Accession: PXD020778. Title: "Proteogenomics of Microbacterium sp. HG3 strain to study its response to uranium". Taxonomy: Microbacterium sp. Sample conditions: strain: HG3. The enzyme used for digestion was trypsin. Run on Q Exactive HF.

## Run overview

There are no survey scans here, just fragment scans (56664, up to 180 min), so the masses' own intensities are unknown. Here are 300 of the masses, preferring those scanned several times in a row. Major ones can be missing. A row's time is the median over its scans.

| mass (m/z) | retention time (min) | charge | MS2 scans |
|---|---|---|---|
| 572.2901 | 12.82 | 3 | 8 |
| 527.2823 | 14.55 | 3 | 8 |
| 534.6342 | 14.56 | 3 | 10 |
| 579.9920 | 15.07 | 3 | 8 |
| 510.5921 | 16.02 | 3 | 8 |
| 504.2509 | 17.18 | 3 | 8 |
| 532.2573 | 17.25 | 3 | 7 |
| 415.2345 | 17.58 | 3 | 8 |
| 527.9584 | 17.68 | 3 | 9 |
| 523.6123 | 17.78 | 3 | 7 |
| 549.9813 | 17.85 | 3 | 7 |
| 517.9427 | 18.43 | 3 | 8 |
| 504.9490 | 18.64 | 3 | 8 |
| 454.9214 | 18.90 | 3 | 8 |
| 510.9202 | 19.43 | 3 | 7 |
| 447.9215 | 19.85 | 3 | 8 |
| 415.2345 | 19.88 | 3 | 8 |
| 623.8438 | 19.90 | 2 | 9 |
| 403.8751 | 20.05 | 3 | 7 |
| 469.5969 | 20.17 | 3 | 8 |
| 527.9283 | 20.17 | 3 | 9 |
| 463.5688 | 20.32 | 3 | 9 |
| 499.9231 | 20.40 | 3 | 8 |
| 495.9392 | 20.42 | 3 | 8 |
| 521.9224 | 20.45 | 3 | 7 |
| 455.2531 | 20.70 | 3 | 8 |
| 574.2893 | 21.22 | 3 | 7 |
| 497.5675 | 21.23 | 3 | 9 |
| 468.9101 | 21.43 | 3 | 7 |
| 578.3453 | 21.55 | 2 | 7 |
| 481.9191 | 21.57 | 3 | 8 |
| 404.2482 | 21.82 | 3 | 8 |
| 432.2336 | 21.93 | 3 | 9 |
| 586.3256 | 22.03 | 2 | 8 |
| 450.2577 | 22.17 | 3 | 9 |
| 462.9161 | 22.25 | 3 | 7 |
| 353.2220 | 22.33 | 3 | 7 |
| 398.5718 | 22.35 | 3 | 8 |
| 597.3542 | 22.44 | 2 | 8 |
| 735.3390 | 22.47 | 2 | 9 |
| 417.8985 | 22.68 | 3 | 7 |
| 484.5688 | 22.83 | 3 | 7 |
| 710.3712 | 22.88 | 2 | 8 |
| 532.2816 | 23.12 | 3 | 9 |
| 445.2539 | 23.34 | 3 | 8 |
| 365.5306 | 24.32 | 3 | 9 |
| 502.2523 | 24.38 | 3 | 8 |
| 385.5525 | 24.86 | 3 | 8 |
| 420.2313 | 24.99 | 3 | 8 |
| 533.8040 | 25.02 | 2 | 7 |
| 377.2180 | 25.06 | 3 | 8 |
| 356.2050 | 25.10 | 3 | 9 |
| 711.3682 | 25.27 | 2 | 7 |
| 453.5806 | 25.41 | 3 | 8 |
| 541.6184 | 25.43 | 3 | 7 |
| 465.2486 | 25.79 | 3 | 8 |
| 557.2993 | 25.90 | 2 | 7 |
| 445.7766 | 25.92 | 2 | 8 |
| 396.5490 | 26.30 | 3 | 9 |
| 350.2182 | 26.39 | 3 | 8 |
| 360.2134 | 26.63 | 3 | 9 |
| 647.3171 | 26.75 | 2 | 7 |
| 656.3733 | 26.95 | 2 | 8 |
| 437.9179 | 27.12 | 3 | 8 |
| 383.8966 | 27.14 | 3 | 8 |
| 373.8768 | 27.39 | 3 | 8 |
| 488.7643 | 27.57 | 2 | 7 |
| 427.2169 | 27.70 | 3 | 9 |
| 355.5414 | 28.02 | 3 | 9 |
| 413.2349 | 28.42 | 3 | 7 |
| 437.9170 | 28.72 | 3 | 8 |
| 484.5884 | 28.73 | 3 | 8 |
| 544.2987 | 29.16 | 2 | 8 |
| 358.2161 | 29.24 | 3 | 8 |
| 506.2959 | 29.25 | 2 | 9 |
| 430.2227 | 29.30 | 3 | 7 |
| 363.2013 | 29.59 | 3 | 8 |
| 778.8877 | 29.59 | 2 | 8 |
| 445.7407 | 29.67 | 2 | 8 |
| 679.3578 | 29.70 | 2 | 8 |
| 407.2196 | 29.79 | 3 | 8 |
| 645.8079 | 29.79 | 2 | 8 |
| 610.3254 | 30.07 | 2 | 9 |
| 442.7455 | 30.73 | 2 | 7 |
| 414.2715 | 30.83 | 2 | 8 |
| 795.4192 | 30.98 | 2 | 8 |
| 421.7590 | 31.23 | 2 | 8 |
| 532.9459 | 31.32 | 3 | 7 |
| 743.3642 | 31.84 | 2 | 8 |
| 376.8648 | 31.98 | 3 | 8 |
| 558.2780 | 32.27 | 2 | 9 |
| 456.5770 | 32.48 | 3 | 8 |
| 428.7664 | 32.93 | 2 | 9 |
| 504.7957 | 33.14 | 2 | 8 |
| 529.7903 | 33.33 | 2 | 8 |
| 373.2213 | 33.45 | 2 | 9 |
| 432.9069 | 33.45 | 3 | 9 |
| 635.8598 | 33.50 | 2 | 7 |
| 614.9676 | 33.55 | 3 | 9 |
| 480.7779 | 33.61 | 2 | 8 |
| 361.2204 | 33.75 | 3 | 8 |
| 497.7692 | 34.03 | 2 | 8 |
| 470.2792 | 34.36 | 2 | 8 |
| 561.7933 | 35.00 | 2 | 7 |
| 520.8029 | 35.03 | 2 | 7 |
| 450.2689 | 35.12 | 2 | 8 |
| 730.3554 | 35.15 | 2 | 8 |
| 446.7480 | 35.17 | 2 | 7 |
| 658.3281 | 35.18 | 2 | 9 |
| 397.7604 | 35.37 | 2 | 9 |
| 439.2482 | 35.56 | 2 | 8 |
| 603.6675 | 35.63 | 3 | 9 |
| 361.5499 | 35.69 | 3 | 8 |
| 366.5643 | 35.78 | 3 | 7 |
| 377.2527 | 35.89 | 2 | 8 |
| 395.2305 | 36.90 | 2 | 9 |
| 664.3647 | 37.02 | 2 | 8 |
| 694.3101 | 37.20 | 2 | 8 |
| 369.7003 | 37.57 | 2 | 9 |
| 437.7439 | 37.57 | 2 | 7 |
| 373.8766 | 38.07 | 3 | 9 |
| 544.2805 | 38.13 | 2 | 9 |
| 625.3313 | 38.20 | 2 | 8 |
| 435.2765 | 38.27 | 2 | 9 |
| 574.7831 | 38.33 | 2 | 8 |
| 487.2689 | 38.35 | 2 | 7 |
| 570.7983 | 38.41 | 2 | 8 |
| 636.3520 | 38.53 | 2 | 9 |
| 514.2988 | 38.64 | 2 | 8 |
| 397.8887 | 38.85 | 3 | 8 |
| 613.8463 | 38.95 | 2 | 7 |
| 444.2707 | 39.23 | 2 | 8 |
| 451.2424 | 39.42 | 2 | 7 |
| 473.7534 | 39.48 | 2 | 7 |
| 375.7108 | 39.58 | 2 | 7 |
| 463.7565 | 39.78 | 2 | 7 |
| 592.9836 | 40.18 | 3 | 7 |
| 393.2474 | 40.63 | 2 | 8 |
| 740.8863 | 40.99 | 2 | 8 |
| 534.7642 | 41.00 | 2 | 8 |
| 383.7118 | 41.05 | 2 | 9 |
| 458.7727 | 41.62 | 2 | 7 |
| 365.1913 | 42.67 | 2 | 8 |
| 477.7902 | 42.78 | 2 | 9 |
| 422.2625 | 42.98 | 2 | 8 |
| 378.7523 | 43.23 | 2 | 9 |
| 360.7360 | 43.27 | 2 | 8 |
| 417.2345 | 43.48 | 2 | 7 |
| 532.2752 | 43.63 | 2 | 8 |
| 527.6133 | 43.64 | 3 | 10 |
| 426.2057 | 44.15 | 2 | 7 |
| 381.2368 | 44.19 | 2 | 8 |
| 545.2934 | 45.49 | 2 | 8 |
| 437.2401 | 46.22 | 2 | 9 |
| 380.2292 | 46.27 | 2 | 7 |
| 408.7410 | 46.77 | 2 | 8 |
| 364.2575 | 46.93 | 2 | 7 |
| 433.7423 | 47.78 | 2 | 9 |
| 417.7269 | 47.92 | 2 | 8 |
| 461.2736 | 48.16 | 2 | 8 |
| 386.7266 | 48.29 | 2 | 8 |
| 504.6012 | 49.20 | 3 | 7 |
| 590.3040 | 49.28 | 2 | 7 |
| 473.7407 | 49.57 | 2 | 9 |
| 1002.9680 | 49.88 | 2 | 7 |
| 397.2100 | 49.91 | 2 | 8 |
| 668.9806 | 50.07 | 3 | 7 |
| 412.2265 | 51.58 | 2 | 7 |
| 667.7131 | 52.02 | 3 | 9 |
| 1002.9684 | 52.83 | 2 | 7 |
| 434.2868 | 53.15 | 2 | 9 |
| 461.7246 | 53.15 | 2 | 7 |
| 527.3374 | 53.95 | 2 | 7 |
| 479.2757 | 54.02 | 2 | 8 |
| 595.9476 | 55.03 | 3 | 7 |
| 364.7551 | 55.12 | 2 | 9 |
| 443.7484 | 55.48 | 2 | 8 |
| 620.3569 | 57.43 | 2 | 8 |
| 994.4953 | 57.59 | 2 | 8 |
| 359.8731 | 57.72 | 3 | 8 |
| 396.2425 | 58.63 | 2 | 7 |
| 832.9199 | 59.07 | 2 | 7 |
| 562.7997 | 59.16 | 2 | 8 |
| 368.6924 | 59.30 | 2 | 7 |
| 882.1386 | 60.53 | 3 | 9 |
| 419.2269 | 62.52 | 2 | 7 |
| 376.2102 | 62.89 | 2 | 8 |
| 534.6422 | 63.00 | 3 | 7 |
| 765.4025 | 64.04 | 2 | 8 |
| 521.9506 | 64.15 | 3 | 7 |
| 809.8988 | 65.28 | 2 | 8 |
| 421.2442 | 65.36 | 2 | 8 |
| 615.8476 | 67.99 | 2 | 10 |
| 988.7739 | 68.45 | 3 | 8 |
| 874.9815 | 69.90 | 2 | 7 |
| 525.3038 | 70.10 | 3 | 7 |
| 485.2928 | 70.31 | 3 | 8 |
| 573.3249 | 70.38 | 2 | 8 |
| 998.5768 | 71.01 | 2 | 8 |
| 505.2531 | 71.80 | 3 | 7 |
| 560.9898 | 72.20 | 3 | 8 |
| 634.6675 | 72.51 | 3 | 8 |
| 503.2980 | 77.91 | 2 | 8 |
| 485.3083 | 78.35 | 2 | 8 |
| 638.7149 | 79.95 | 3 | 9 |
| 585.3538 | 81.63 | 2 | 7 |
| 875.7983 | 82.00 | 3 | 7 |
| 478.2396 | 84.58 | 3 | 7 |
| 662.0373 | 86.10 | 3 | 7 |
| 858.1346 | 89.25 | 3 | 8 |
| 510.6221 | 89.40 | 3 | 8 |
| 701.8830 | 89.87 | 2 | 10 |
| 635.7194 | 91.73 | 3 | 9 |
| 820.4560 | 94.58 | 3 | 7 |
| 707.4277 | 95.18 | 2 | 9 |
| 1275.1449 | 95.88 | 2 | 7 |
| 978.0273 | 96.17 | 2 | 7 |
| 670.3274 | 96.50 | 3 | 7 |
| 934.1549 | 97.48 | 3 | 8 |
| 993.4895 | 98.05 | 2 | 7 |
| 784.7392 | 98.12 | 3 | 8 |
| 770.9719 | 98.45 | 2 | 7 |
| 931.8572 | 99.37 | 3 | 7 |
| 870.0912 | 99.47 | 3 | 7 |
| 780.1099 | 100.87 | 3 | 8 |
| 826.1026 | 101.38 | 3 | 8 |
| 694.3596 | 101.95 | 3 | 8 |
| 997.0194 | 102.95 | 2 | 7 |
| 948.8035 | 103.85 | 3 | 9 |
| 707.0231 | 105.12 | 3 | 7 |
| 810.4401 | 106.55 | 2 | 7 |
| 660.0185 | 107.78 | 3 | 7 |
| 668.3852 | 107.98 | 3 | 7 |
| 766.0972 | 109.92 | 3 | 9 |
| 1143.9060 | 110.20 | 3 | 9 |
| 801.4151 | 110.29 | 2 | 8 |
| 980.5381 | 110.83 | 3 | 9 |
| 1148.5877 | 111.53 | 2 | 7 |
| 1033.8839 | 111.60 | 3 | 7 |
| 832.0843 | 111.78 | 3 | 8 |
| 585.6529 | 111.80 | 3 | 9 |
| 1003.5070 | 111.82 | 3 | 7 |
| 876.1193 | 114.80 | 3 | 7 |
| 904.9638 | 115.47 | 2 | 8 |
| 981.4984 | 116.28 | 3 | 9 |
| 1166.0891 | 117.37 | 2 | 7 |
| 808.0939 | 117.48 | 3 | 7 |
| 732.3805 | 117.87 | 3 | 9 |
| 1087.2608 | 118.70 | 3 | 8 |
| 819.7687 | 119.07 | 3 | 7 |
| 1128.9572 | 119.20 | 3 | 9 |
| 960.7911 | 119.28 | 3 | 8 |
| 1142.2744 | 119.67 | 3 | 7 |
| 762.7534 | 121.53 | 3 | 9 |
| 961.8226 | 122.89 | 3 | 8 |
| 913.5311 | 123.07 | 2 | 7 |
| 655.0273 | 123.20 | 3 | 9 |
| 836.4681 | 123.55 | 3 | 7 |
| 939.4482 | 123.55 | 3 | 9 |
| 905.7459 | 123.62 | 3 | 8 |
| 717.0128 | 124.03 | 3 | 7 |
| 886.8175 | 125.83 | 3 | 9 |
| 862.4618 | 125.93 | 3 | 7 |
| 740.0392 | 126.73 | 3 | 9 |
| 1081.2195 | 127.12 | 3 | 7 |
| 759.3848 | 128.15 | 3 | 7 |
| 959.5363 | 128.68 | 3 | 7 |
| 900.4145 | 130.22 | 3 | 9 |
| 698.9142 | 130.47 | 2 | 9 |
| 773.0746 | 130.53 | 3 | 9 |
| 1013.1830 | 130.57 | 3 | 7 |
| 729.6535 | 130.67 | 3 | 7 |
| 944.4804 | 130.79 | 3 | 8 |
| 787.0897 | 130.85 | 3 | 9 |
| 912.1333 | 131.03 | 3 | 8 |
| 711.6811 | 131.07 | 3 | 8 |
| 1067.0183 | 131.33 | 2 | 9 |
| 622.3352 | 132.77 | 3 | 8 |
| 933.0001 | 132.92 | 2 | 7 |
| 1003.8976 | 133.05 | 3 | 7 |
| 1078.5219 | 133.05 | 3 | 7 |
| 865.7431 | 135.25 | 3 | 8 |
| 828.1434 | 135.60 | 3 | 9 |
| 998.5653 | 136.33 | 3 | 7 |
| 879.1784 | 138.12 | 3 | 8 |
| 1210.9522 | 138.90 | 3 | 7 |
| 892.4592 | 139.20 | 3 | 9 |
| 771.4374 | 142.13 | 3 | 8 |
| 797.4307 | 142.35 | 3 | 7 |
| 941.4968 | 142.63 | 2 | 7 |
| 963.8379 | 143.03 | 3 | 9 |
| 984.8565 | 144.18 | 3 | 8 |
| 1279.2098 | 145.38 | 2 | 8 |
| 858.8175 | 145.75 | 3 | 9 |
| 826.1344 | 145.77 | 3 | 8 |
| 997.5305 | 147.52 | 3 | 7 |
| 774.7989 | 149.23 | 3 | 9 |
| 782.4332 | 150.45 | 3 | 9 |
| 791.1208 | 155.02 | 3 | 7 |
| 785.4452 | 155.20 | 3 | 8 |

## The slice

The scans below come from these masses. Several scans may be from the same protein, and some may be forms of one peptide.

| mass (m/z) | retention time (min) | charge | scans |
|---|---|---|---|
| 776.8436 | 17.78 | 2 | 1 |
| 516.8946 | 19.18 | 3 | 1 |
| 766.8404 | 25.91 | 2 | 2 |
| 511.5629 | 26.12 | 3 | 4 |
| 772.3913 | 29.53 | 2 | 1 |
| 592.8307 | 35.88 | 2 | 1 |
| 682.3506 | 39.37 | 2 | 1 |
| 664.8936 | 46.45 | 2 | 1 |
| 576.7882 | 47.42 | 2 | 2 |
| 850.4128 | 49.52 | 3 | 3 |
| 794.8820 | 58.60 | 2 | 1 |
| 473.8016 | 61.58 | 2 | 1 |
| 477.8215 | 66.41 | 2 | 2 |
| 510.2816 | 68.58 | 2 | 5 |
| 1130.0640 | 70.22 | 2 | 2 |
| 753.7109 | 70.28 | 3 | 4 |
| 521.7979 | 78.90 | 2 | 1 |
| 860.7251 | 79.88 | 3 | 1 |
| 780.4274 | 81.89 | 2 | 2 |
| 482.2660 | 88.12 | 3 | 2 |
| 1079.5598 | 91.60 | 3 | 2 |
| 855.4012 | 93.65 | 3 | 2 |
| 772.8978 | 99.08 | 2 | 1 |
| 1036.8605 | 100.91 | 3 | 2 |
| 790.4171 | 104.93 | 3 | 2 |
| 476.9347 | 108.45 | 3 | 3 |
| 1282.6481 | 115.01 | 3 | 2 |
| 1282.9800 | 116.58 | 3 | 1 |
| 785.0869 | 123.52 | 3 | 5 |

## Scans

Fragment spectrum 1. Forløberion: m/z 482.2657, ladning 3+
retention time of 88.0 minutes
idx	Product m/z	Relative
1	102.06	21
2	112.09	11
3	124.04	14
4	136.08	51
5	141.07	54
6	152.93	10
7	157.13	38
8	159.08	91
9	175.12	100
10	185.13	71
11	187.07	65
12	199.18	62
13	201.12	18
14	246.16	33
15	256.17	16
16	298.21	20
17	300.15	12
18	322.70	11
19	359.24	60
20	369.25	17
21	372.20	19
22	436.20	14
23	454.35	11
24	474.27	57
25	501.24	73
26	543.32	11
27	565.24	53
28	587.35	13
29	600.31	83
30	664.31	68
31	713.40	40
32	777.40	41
Identified fragments: 175.12: y1 | 436.20: y3 | 565.24: y4 | 664.31: y5 | 777.40: y6 | 187.07: b2 | 300.15: b3 | 501.24: y4-CH4SO | 600.31: y5-CH4SO | 713.40: y6-CH4SO | 159.08: a2 | 256.17: ALA internal | 298.21: LAL internal | 369.25: LALA internal | 102.06: imm(E) | 112.09: imm(R-NH3)
Proposed peptides:
1) GELALAILVENM[+15.9949]R, probability 99%

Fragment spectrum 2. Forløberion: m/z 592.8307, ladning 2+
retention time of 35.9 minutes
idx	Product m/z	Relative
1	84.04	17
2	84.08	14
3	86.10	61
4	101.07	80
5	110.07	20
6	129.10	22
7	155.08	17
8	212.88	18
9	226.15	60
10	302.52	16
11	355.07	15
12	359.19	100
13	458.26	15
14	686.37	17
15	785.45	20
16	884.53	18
Identified fragments: 359.19: y3 | 458.26: y4 | 686.37: y6 | 785.45: y7 | 155.08: b2-H2O | 84.04: imm(E-H2O) | 84.08: imm(K-NH3) | 101.07: imm(Q)
Proposed peptides:
1) ATQVVVEVPKD, probability 90%

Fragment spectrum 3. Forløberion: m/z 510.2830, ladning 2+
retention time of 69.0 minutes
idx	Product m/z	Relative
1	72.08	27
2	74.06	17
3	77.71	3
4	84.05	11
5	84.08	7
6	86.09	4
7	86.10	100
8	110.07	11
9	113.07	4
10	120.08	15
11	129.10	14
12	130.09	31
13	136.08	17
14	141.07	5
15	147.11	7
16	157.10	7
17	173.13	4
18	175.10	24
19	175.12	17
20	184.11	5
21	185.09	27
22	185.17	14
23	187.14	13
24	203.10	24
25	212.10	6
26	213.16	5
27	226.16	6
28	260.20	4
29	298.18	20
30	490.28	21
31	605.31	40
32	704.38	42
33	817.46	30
Identified fragments: 175.12: y1 | 490.28: y4 | 605.31: y5 | 704.38: y6 | 817.46: y7 | 203.10: b2 | 185.09: b2-H2O | 298.18: b3-H2O | 74.06: a1 | 185.17: LV-CO internal | 213.16: LV internal | 72.08: imm(V) | 86.10: imm(L/I)
Proposed peptides:
1) TTLVDAMLR, probability 99%

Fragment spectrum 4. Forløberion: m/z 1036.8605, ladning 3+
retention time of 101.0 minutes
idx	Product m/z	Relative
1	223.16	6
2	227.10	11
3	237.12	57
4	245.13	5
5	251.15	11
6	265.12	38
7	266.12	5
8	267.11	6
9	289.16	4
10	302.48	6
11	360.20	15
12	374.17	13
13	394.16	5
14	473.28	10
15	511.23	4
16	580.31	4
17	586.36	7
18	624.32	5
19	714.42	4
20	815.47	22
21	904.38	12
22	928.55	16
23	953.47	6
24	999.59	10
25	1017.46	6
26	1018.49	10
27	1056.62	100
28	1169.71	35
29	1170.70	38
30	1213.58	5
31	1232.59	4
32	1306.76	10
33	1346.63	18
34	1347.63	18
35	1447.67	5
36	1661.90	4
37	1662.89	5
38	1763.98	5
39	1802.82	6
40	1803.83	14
Identified fragments: 289.16: y2 | 360.20: y3 | 473.28: y4 | 586.36: y5 | 714.42: y6 | 815.47: y7 | 928.55: y8 | 999.59: y9 | 1056.62: y10 | 1169.71: y11 | 1306.76: y12 | 1661.90: y15 | 265.12: b2 | 394.16: b3 | 904.38: b7 | 1017.46: b8 | 1346.63: b11 | 1447.67: b12 | 1802.82: b15 | 1213.58: b10-H2O | 237.12: a2 | 223.16: HL-CO internal | 227.10: EP internal | 245.13: PF internal | 251.15: HL internal | 267.11: EH internal | 374.17: EPF internal | 511.23: PFEH internal | 624.32: PFEHL internal | 1170.70: y11 M+1 | 1347.63: b11 M+1 | 1662.89: y15 M+1
Proposed peptides:
1) TYEPFEHLTIDTPEEHLGAITQLLANR, probability 99%

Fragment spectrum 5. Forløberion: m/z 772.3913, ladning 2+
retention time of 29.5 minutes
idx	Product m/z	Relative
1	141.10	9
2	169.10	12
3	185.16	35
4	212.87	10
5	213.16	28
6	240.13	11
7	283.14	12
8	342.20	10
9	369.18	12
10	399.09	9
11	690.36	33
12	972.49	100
Identified fragments: 690.36: y6 | 972.49: y9 | 213.16: b2 | 342.20: b3 | 185.16: a2 | 283.14: PGQ internal
Proposed peptides:
1) LVETEPGQPSPYAR, probability 90%

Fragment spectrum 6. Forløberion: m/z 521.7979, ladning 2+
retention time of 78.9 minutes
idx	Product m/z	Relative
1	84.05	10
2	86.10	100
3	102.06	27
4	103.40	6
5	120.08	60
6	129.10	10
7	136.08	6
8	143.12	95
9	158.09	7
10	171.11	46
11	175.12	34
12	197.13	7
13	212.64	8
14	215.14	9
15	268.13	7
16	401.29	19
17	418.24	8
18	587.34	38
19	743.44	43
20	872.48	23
Identified fragments: 175.12: y1 | 401.29: y3 | 587.34: y5 | 743.44: y7 | 872.48: y8 | 171.11: b2 | 158.09: y1-NH3 | 143.12: a2 | 84.05: imm(E-H2O) | 86.10: imm(L/I) | 102.06: imm(E)
Proposed peptides:
1) GLEGVADLLR, probability 99%

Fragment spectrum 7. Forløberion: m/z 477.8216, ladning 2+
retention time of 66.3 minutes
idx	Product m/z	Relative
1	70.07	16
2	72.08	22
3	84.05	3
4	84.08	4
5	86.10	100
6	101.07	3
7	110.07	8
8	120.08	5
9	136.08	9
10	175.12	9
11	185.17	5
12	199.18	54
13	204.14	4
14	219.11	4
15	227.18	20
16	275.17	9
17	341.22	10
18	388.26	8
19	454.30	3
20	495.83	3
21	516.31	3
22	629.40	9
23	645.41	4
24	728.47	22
Identified fragments: 204.14: y2 | 275.17: y3 | 388.26: y4 | 516.31: y5 | 629.40: y6 | 728.47: y7 | 227.18: b2 | 199.18: a2 | 341.22: VLQ internal | 72.08: imm(V) | 84.05: imm(Q-NH3) | 84.08: imm(K-NH3) | 86.10: imm(L/I) | 101.07: imm(Q)
Proposed peptides:
1) LIVLQLAGK, probability 99%

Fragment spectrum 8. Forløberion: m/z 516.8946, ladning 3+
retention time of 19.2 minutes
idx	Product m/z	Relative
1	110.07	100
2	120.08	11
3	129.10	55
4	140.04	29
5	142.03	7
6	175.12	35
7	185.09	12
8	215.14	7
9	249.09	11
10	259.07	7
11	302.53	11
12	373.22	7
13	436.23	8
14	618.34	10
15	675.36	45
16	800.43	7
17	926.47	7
Identified fragments: 175.12: y1 | 618.34: y5 | 675.36: y6 | 926.47: y8 | 259.07: b2-H2O | 249.09: a2 | 110.07: imm(H)
Proposed peptides:
1) M[+15.9949]ENMTNHGTGWVR, probability 50%
2) MENM[+15.9949]TNHGTGWVR, probability 40%

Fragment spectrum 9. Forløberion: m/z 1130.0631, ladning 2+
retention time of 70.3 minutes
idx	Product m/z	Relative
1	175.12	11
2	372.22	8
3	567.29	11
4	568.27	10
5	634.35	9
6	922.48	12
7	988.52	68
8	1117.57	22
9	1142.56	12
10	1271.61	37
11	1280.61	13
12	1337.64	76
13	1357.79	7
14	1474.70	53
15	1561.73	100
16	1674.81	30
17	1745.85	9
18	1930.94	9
Identified fragments: 175.12: y1 | 634.35: y6 | 988.52: y9 | 1117.57: y10 | 1280.61: y11 | 1337.64: y12 | 1474.70: y13 | 1561.73: y14 | 1674.81: y15 | 1745.85: y16 | 1930.94: y18 | 922.48: b10 | 1142.56: b12 | 1271.61: b13 | 567.29: b7-H2O | 568.27: b7-NH3
Proposed peptides:
1) GTGIANAISHGYEPWAGSITTR, probability 99%

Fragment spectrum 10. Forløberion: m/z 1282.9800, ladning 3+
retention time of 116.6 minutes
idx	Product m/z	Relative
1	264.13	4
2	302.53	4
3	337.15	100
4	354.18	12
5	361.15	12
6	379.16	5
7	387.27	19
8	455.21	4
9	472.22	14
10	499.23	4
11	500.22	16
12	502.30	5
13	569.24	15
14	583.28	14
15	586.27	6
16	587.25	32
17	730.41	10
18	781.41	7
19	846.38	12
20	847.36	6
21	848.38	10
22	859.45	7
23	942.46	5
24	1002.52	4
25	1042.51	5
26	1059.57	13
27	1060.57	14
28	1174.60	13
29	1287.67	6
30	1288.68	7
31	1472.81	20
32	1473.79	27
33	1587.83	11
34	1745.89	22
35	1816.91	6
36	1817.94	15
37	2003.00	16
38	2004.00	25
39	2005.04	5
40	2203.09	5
Identified fragments: 387.27: y3 | 502.30: y4 | 730.41: y6 | 859.45: y7 | 1059.57: y9 | 1174.60: y10 | 1287.67: y11 | 1472.81: y13 | 1587.83: y14 | 1745.89: y16 | 1816.91: y17 | 2003.00: y18 | 2203.09: y20 | 354.18: b3 | 337.15: b3-NH3 | 499.23: b4-H2O | 500.22: b4-NH3 | 586.27: b5-H2O | 587.25: b5-NH3 | 846.38: b7-H2O | 847.36: b7-NH3 | 1042.51: b9-H2O | 361.15: QYS-H2O internal | 379.16: QYS internal | 583.28: PVEEQ internal | 1060.57: y9 M+1 | 1288.68: y11 M+1 | 2004.00: y18 M+1
Proposed peptides:
1) QPQYSPYPVEEQVVSIWAGTN[+0.9840]GKLDTVEVEDVLR, probability 85%

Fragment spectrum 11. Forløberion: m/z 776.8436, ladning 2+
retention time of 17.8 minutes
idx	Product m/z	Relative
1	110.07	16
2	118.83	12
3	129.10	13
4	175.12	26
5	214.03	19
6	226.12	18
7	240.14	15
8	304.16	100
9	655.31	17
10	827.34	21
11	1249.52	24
Identified fragments: 175.12: y1 | 304.16: y2 | 655.31: y5 | 827.34: b8 | 1249.52: b12 | 110.07: imm(H)
Proposed peptides:
1) [-17.0265]-QTGSFGEHAHVDER, probability 90%

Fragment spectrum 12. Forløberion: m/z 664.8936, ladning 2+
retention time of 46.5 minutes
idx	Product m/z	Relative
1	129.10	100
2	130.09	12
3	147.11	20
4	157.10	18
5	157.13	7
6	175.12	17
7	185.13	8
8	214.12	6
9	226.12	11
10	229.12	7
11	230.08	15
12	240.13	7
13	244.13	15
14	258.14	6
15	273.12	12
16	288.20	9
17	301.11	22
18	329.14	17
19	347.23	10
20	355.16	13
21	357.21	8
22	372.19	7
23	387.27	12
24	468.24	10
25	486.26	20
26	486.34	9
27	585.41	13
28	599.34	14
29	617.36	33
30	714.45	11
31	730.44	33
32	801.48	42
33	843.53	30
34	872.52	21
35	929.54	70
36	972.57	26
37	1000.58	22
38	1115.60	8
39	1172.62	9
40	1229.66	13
Identified fragments: 147.11: y1 | 347.23: y3 | 617.36: y6 | 730.44: y7 | 843.53: y8 | 972.57: y9 | 229.12: b2 | 357.21: b3 | 486.26: b4 | 599.34: b5 | 129.10: y1-H2O | 130.09: y1-NH3 | 468.24: b4-H2O
Proposed peptides:
1) LDKELIGNVSLK, probability 99%
Probably co-isolated: VGGDAGASEVVVLR/2 at m/z 664.86, with 157.10: b2 | 175.12: y1 | 214.12: b3 | 288.20: y2 | 329.14: b4 | 387.27: y3 | 486.34: y4 | 585.41: y5 | 714.45: y6 | 801.48: y7 | 872.52: y8 | 929.54: y9 | 1000.58: y10 | 1115.60: y11 | 1172.62: y12

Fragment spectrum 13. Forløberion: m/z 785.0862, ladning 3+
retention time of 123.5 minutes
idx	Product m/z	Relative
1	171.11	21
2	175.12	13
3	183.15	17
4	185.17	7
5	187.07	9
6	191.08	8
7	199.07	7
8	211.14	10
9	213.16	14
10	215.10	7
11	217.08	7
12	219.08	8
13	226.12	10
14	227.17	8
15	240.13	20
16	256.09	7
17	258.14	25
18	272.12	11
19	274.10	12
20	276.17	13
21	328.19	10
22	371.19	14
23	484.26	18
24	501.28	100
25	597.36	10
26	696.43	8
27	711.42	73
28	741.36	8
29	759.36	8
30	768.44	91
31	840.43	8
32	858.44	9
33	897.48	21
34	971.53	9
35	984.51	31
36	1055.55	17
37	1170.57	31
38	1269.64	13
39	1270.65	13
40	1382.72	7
Identified fragments: 175.12: y1 | 276.17: y2 | 501.28: y4 | 711.42: y6 | 768.44: y7 | 897.48: y8 | 984.51: y9 | 1055.55: y10 | 1170.57: y11 | 1269.64: y12 | 1382.72: y13 | 171.11: b2 | 258.14: b3 | 759.36: b8 | 858.44: b9 | 971.53: b10 | 484.26: y4-NH3 | 240.13: b3-H2O | 741.36: b8-H2O | 840.43: b9-H2O | 183.15: PL-CO internal | 185.17: VL-CO internal | 187.07: DA internal | 191.08: SM-CO internal | 199.07: SE-H2O internal | 211.14: PL internal | 213.16: VL internal | 215.10: VD internal | 217.08: SE internal | 219.08: SM internal | 226.12: PQ internal | 227.17: LL internal | 256.09: DAS-H2O internal | 272.12: VDG internal | 274.10: DAS internal | 328.19: LVD internal | 371.19: VDGV internal | 1270.65: y12 M+1
Proposed peptides:
1) GLSMVDGVVLLVDASEGPLPQTR, probability 99%

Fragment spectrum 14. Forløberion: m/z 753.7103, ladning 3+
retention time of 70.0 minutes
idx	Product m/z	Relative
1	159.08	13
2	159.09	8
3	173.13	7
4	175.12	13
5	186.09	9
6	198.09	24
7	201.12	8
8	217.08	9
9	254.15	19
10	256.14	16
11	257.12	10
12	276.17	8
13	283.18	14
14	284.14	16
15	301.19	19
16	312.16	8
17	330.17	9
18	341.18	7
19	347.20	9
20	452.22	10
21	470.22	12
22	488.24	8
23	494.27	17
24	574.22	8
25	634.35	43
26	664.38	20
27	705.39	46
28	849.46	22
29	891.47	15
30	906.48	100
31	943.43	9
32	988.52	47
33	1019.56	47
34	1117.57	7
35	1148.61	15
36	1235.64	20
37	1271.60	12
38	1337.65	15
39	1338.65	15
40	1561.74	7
The same neutral mass as scan 9, in a different charge state and at about the same time. The peaks in common include scan 9's b13, y1, y6, y9, y10, y12 and y14.
Identified fragments: 175.12: y1 | 276.17: y2 | 634.35: y6 | 705.39: y7 | 891.47: y8 | 988.52: y9 | 1117.57: y10 | 1337.65: y12 | 1561.74: y14 | 159.08: b2 | 1271.60: b13 | 198.09: b3-H2O | 257.12: ANA internal | 159.09: imm(W) | 1338.65: y12 M+1
Proposed peptides:
1) GTGIANAISHGYEPWAGSITTR, probability 90%

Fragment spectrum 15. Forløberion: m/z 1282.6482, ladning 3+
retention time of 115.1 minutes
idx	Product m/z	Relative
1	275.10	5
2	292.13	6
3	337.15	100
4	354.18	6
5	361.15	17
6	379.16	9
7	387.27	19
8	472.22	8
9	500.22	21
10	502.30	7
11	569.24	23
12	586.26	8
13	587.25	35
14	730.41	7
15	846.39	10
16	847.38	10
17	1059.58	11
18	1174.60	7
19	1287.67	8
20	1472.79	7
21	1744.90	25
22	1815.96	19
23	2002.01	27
Compared with scan 10, this peptide measures about 1.00 Da lighter. The peaks in common include scan 10's b3, y3, y4, y6, y9, y10, y11 and y13. Shifted by that mass: that scan's y16 to 1744.90, y18 to 2002.01.
Identified fragments: 387.27: y3 | 502.30: y4 | 730.41: y6 | 1059.58: y9 | 1174.60: y10 | 1287.67: y11 | 1472.79: y13 | 1744.90: y16 | 1815.96: y17 | 2002.01: y18 | 354.18: b3 | 337.15: b3-NH3 | 500.22: b4-NH3 | 586.26: b5-H2O | 587.25: b5-NH3 | 846.39: b7-H2O | 847.38: b7-NH3 | 292.13: QY internal | 361.15: QYS-H2O internal | 379.16: QYS internal
Proposed peptides:
1) QPQYSPYPVEEQVVSIWAGTNGKLDTVEVEDVLR, probability 90%

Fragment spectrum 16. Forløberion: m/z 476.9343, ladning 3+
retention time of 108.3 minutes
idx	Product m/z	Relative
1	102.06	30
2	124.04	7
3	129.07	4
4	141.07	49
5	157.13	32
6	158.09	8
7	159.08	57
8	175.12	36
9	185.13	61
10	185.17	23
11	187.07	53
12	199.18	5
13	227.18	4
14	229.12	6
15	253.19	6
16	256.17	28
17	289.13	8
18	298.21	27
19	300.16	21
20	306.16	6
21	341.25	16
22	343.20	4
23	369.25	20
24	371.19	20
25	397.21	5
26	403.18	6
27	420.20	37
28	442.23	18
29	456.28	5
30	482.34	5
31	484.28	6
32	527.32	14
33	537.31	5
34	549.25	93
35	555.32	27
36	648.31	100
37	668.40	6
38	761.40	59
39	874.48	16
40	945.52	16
Against scan 1, this peptide measures about 15.99 Da lighter. Recurring here: scan 1's b2, b3 and y1. Moved by the same mass: scan 1's y3 to 420.20, y4 to 549.25, y5 to 648.31, y6 to 761.40.
Identified fragments: 175.12: y1 | 306.16: y2 | 420.20: y3 | 549.25: y4 | 648.31: y5 | 761.40: y6 | 874.48: y7 | 945.52: y8 | 187.07: b2 | 300.16: b3 | 371.19: b4 | 484.28: b5 | 555.32: b6 | 668.40: b7 | 158.09: y1-NH3 | 289.13: y2-NH3 | 403.18: y3-NH3 | 537.31: b6-H2O | 159.08: a2 | 456.28: a5 | 527.32: a6 | 157.13: LA-CO internal | 185.13: LA internal | 199.18: IL-CO internal | 227.18: IL internal | 229.12: VE internal | 256.17: ALA internal | 298.21: LAL internal | 369.25: LALA internal | 102.06: imm(E)
Proposed peptides:
1) GELALAILVENMR, probability 99%

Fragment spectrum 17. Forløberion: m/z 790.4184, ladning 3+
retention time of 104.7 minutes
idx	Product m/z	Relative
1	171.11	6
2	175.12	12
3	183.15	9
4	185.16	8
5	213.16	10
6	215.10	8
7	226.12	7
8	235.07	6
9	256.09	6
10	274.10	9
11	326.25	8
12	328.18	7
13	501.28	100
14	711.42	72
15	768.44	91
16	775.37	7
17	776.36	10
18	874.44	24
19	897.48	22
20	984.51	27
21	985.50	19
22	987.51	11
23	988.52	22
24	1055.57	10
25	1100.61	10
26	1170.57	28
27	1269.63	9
Relative to scan 13, the neutral mass is about 16.00 Da heavier. The peaks in common include that scan's y4, y6, y7, y8, y9, y10, y11 and y12. Shifted by that mass: that scan's b8 to 775.37, b9 to 874.44, b10 to 987.51.
Identified fragments: 175.12: y1 | 501.28: y4 | 711.42: y6 | 768.44: y7 | 897.48: y8 | 984.51: y9 | 1055.57: y10 | 1170.57: y11 | 1269.63: y12 | 171.11: b2 | 775.37: b8 | 874.44: b9 | 987.51: b10 | 1100.61: b11 | 185.16: VL-CO internal | 213.16: VL internal | 215.10: VD internal | 226.12: PQ internal | 235.07: SM[+15.9949] internal | 256.09: DAS-H2O internal | 274.10: DAS internal | 326.25: VLL internal | 328.18: LVD internal
Proposed peptides:
1) GLSM[+15.9949]VDGVVLLVDASEGPLPQTR, probability 99%

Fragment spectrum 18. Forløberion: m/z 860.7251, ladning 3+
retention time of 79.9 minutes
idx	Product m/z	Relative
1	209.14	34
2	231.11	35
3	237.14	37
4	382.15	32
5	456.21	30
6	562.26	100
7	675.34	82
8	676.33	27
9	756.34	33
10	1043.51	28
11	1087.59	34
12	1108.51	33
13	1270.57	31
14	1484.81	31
Identified fragments: 562.26: y5 | 675.34: y6 | 1270.57: y11 | 382.15: b3 | 756.34: b6 | 1043.51: y10-CH4SO | 456.21: PTQE internal
Proposed peptides:
1) M[+15.9949]SFFVQPTQEVYEGM[+15.9949]VIGENSR, probability 60%

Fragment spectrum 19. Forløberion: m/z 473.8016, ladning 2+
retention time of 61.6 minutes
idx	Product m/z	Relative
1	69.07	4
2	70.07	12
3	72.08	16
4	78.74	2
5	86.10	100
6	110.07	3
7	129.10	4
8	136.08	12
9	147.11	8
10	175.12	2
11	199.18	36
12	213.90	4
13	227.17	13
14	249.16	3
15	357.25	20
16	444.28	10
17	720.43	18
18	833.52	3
Identified fragments: 147.11: y1 | 357.25: y3 | 444.28: y4 | 720.43: y6 | 833.52: y7 | 227.17: b2 | 129.10: y1-H2O | 199.18: a2 | 70.07: imm(P) | 86.10: imm(L/I) | 136.08: imm(Y)
Proposed peptides:
1) ILYISPLK, probability 99%

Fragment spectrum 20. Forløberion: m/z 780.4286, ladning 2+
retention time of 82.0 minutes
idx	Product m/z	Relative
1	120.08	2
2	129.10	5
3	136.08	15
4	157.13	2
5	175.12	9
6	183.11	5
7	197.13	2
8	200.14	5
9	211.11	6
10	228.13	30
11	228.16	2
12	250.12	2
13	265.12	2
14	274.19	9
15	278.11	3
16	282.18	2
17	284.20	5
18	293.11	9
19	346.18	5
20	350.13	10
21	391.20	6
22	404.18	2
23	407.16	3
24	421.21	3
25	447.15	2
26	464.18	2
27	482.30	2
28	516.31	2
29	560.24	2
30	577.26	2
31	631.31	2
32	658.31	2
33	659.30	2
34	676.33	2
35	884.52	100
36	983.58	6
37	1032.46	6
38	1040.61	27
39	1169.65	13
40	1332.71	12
Identified fragments: 175.12: y1 | 274.19: y2 | 516.31: y4 | 884.52: y8 | 983.58: y9 | 1040.61: y10 | 1169.65: y11 | 1332.71: y12 | 228.13: b2 | 391.20: b3 | 577.26: b5 | 676.33: b6 | 211.11: b2-NH3 | 560.24: b5-NH3 | 658.31: b6-H2O | 659.30: b6-NH3 | 200.14: a2 | 197.13: VP internal | 250.12: NY-CO internal | 265.12: YE-CO internal | 278.11: NY internal | 284.20: GLL internal | 293.11: YE internal | 350.13: YEG internal | 136.08: imm(Y)
Proposed peptides:
1) LNYEGVPTGLLEVR, probability 99%

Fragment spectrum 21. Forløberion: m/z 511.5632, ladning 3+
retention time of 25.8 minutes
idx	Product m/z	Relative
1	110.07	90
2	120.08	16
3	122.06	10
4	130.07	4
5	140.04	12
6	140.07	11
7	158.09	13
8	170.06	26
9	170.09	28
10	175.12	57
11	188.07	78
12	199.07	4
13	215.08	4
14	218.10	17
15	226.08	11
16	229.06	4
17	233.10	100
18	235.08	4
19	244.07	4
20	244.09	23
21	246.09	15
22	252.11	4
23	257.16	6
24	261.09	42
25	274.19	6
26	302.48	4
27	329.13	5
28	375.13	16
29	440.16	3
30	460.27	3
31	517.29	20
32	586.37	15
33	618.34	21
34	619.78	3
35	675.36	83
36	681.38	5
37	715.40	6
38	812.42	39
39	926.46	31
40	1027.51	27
Identified fragments: 175.12: y1 | 274.19: y2 | 460.27: y3 | 517.29: y4 | 618.34: y5 | 675.36: y6 | 812.42: y7 | 926.46: y8 | 1027.51: y9 | 261.09: b2 | 375.13: b3 | 158.09: y1-NH3 | 257.16: y2-NH3 | 233.10: a2 | 218.10: NM-CO internal | 226.08: EN-H2O internal | 244.09: EN internal | 246.09: NM internal | 252.11: NH internal | 110.07: imm(H)
Proposed peptides:
1) MENMTNHGTGWVR, probability 99%

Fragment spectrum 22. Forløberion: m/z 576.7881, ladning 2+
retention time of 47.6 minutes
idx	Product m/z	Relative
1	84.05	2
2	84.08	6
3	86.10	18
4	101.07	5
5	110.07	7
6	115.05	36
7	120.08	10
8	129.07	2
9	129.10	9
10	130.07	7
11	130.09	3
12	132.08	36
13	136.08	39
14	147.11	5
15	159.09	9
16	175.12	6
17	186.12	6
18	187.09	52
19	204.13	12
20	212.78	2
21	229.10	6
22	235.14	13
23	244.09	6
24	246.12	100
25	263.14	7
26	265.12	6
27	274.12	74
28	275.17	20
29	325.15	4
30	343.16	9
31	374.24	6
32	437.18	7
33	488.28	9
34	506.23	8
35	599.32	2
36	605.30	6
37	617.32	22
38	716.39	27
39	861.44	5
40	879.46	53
Identified fragments: 147.11: y1 | 204.13: y2 | 275.17: y3 | 374.24: y4 | 488.28: y5 | 617.32: y6 | 716.39: y7 | 879.46: y8 | 274.12: b2 | 437.18: b3 | 129.10: y1-H2O | 130.09: y1-NH3 | 186.12: y2-H2O | 861.44: y8-H2O | 246.12: a2 | 101.07: AG-CO internal | 129.07: AG internal | 235.14: YV-CO internal | 244.09: EN internal | 263.14: YV internal | 325.15: VEN-H2O internal | 343.16: VEN internal | 506.23: YVEN internal | 84.05: imm(E-H2O) | 84.08: imm(K-NH3) | 136.08: imm(Y) | 159.09: imm(W)
Proposed peptides:
1) SWYVENVAGK, probability 99%

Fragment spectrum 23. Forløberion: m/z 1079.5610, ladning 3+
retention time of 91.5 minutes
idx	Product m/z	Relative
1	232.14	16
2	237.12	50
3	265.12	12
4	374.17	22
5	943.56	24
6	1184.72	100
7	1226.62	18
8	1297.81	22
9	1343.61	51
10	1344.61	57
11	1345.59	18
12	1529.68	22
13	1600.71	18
Compared with scan 4, the neutral mass is about 128.10 Da heavier. Recurring here: that scan's b2. Moved by the same mass: scan 4's y7 to 943.56 (y8 here), y10 to 1184.72 (y11 here), y11 to 1297.81 (y12 here).
Identified fragments: 943.56: y8 | 1184.72: y11 | 1297.81: y12 | 265.12: b2 | 237.12: a2 | 374.17: EPF internal
Proposed peptides:
1) TYEPFEHLTIDTPEEHLGAITQLLANRK, probability 60%

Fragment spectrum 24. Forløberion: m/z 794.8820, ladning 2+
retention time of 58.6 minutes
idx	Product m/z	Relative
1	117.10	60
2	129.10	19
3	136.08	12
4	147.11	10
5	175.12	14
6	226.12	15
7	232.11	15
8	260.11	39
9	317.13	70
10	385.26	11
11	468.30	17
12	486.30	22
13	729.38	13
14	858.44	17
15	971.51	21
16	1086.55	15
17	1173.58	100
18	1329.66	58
Identified fragments: 175.12: y1 | 385.26: y3 | 486.30: y4 | 729.38: y6 | 858.44: y7 | 971.51: y8 | 1086.55: y9 | 1173.58: y10 | 1329.66: y12 | 260.11: b2 | 317.13: b3 | 468.30: y4-H2O | 232.11: a2
Proposed peptides:
1) VC[+57.0215]GVSDLEQDTPLR, probability 99%

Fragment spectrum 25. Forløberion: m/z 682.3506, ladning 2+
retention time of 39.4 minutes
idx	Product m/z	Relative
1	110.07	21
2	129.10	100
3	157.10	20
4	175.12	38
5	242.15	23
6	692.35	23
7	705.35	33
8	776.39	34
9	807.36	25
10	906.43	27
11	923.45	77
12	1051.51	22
Identified fragments: 175.12: y1 | 705.35: y7 | 923.45: y9 | 1051.51: y10 | 242.15: b3 | 906.43: y9-NH3
Proposed peptides:
1) LGAAQFAASGTVDR, probability 90%

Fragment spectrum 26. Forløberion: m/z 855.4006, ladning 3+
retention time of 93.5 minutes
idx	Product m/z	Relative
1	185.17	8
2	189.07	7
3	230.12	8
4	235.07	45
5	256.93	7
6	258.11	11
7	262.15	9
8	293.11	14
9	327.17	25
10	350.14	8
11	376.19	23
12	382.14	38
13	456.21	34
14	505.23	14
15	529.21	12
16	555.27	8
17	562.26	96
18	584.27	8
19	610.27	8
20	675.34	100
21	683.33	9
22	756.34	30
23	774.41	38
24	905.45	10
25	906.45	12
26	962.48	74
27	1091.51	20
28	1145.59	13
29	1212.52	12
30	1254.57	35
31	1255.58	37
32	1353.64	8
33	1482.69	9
Identified fragments: 262.15: y2 | 376.19: y3 | 505.23: y4 | 562.26: y5 | 675.34: y6 | 774.41: y7 | 905.45: y8 | 962.48: y9 | 1091.51: y10 | 1254.57: y11 | 1353.64: y12 | 1482.69: y13 | 235.07: b2 | 382.14: b3 | 529.21: b4 | 756.34: b6 | 610.27: b5-H2O | 189.07: GM internal | 258.11: QE internal | 293.11: YE internal | 327.17: QPT internal | 350.14: YEG internal | 456.21: PTQE internal | 1255.58: y11 M+1
Proposed peptides:
1) M[+15.9949]SFFVQPTQEVYEGMVIGENSR, probability 99%

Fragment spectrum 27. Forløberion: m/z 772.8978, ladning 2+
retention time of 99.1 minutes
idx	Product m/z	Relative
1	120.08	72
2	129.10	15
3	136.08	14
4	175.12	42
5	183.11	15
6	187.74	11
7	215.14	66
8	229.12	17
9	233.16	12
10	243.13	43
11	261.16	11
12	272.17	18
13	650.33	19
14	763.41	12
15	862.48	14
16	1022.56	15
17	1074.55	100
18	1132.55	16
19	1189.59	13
Identified fragments: 175.12: y1 | 650.33: y5 | 763.41: y6 | 862.48: y7 | 1074.55: y9 | 1189.59: y10 | 243.13: b2 | 215.14: a2 | 229.12: LD internal | 120.08: imm(F)
Proposed peptides:
1) ELLDPDVIAQFER, probability 90%

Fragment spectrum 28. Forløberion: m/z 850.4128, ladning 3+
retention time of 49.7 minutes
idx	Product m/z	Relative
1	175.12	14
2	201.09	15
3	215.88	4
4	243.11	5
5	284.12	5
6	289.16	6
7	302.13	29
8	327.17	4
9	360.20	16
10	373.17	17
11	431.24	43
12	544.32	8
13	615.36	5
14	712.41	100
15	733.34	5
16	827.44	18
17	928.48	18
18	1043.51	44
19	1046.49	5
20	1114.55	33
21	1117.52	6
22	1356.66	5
Identified fragments: 175.12: y1 | 289.16: y2 | 360.20: y3 | 431.24: y4 | 544.32: y5 | 615.36: y6 | 712.41: y7 | 827.44: y8 | 928.48: y9 | 1043.51: y10 | 1114.55: y11 | 1356.66: y13 | 302.13: b3 | 373.17: b4 | 284.12: b3-H2O | 201.09: AE internal | 243.11: NQ internal
Proposed peptides:
1) TAEALAGTTTGFANQADTDPAIAANR with an M+1 precursor, probability 80%
2) TAEALAGTTTGFAN[+0.9840]QADTDPAIAANR, probability 15%

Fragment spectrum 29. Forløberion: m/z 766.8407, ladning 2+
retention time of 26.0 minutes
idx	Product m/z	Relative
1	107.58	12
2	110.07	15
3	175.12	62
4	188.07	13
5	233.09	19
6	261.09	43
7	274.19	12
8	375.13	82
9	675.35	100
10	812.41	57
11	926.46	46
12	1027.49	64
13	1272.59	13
The same neutral mass as scan 21, in a different charge state and at about the same time. Recurring here: that scan's b2, b3, y1, y2, y6, y7 and y8.
Identified fragments: 175.12: y1 | 274.19: y2 | 675.35: y6 | 812.41: y7 | 926.46: y8 | 1272.59: y11 | 261.09: b2 | 375.13: b3 | 233.09: a2 | 110.07: imm(H)
Proposed peptides:
1) MENMTNHGTGWVR, probability 99%

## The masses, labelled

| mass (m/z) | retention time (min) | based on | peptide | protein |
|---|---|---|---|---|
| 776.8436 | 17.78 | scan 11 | [-17.0265]-QTGSFGEHAHVDER | typA |
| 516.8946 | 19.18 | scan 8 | M[+15.9949]ENMTNHGTGWVR (site uncertain) | typA |
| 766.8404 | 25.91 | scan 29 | MENMTNHGTGWVR | typA |
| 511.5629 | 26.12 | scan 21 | MENMTNHGTGWVR | typA |
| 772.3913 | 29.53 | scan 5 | LVETEPGQPSPYAR | ATP-dependent helicase (A0AAD3X352) |
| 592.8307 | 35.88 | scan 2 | ATQVVVEVPKD | - |
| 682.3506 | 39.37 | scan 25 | LGAAQFAASGTVDR | ATP-dependent helicase (A0AAD3X352) |
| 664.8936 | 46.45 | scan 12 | LDKELIGNVSLK | typA |
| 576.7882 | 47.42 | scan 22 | SWYVENVAGK | - |
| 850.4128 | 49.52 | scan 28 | TAEALAGTTTGFANQADTDPAIAANR with an M+1 precursor (uncertain) | - |
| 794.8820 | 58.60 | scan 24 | VC[+57.0215]GVSDLEQDTPLR | - |
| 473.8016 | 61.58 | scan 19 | ILYISPLK | ATP-dependent helicase (A0AAD3X352) |
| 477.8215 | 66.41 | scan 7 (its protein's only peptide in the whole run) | LIVLQLAGK | ruvA (rests on one peptide) |
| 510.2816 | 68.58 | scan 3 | TTLVDAMLR | typA |
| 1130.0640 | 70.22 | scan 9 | GTGIANAISHGYEPWAGSITTR | typA |
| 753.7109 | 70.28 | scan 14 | GTGIANAISHGYEPWAGSITTR | typA |
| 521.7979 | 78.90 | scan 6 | GLEGVADLLR | ATP-dependent helicase (A0AAD3X352) |
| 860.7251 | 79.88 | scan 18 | M[+15.9949]SFFVQPTQEVYEGM[+15.9949]VIGENSR (uncertain) | typA, if the peptide is right |
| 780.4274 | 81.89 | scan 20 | LNYEGVPTGLLEVR | - |
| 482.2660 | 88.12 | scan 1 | GELALAILVENM[+15.9949]R | typA |
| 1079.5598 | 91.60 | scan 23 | TYEPFEHLTIDTPEEHLGAITQLLANRK (uncertain) | typA, if the peptide is right |
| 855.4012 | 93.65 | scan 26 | M[+15.9949]SFFVQPTQEVYEGMVIGENSR | typA |
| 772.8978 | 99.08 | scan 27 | ELLDPDVIAQFER | ATP-dependent helicase (A0AAD3X352) |
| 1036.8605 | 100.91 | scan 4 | TYEPFEHLTIDTPEEHLGAITQLLANR | typA |
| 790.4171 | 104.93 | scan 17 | GLSM[+15.9949]VDGVVLLVDASEGPLPQTR | typA |
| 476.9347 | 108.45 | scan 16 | GELALAILVENMR | typA |
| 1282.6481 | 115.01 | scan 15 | QPQYSPYPVEEQVVSIWAGTNGKLDTVEVEDVLR | - |
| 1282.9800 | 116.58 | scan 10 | QPQYSPYPVEEQVVSIWAGTN[+0.9840]GKLDTVEVEDVLR | - |
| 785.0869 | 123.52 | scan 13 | GLSMVDGVVLLVDASEGPLPQTR | typA |

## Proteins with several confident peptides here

- Scans 1, 3, 4, 8, 9, 11, 12, 13, 14, 16, 17, 21, 26 and 29: 9 peptides of Translational GTPase TypA (typA, A0ACD4B2Q7, Microbacterium maritypicum). These scans cover residues 23-45, 99-121, 362-373, 389-401, 423-449, 453-465, 488-509 and 534-555 of its 637 residues. Scans 18 and 23 may belong here too.
- Scans 5, 6, 19, 25 and 27: 5 peptides of ATP-dependent helicase (F6W70_02595, A0AAD3X352, Microbacterium maritypicum). These scans cover residues 82-89, 852-865, 909-921, 934-943 and 1378-1391 of its 1526 residues.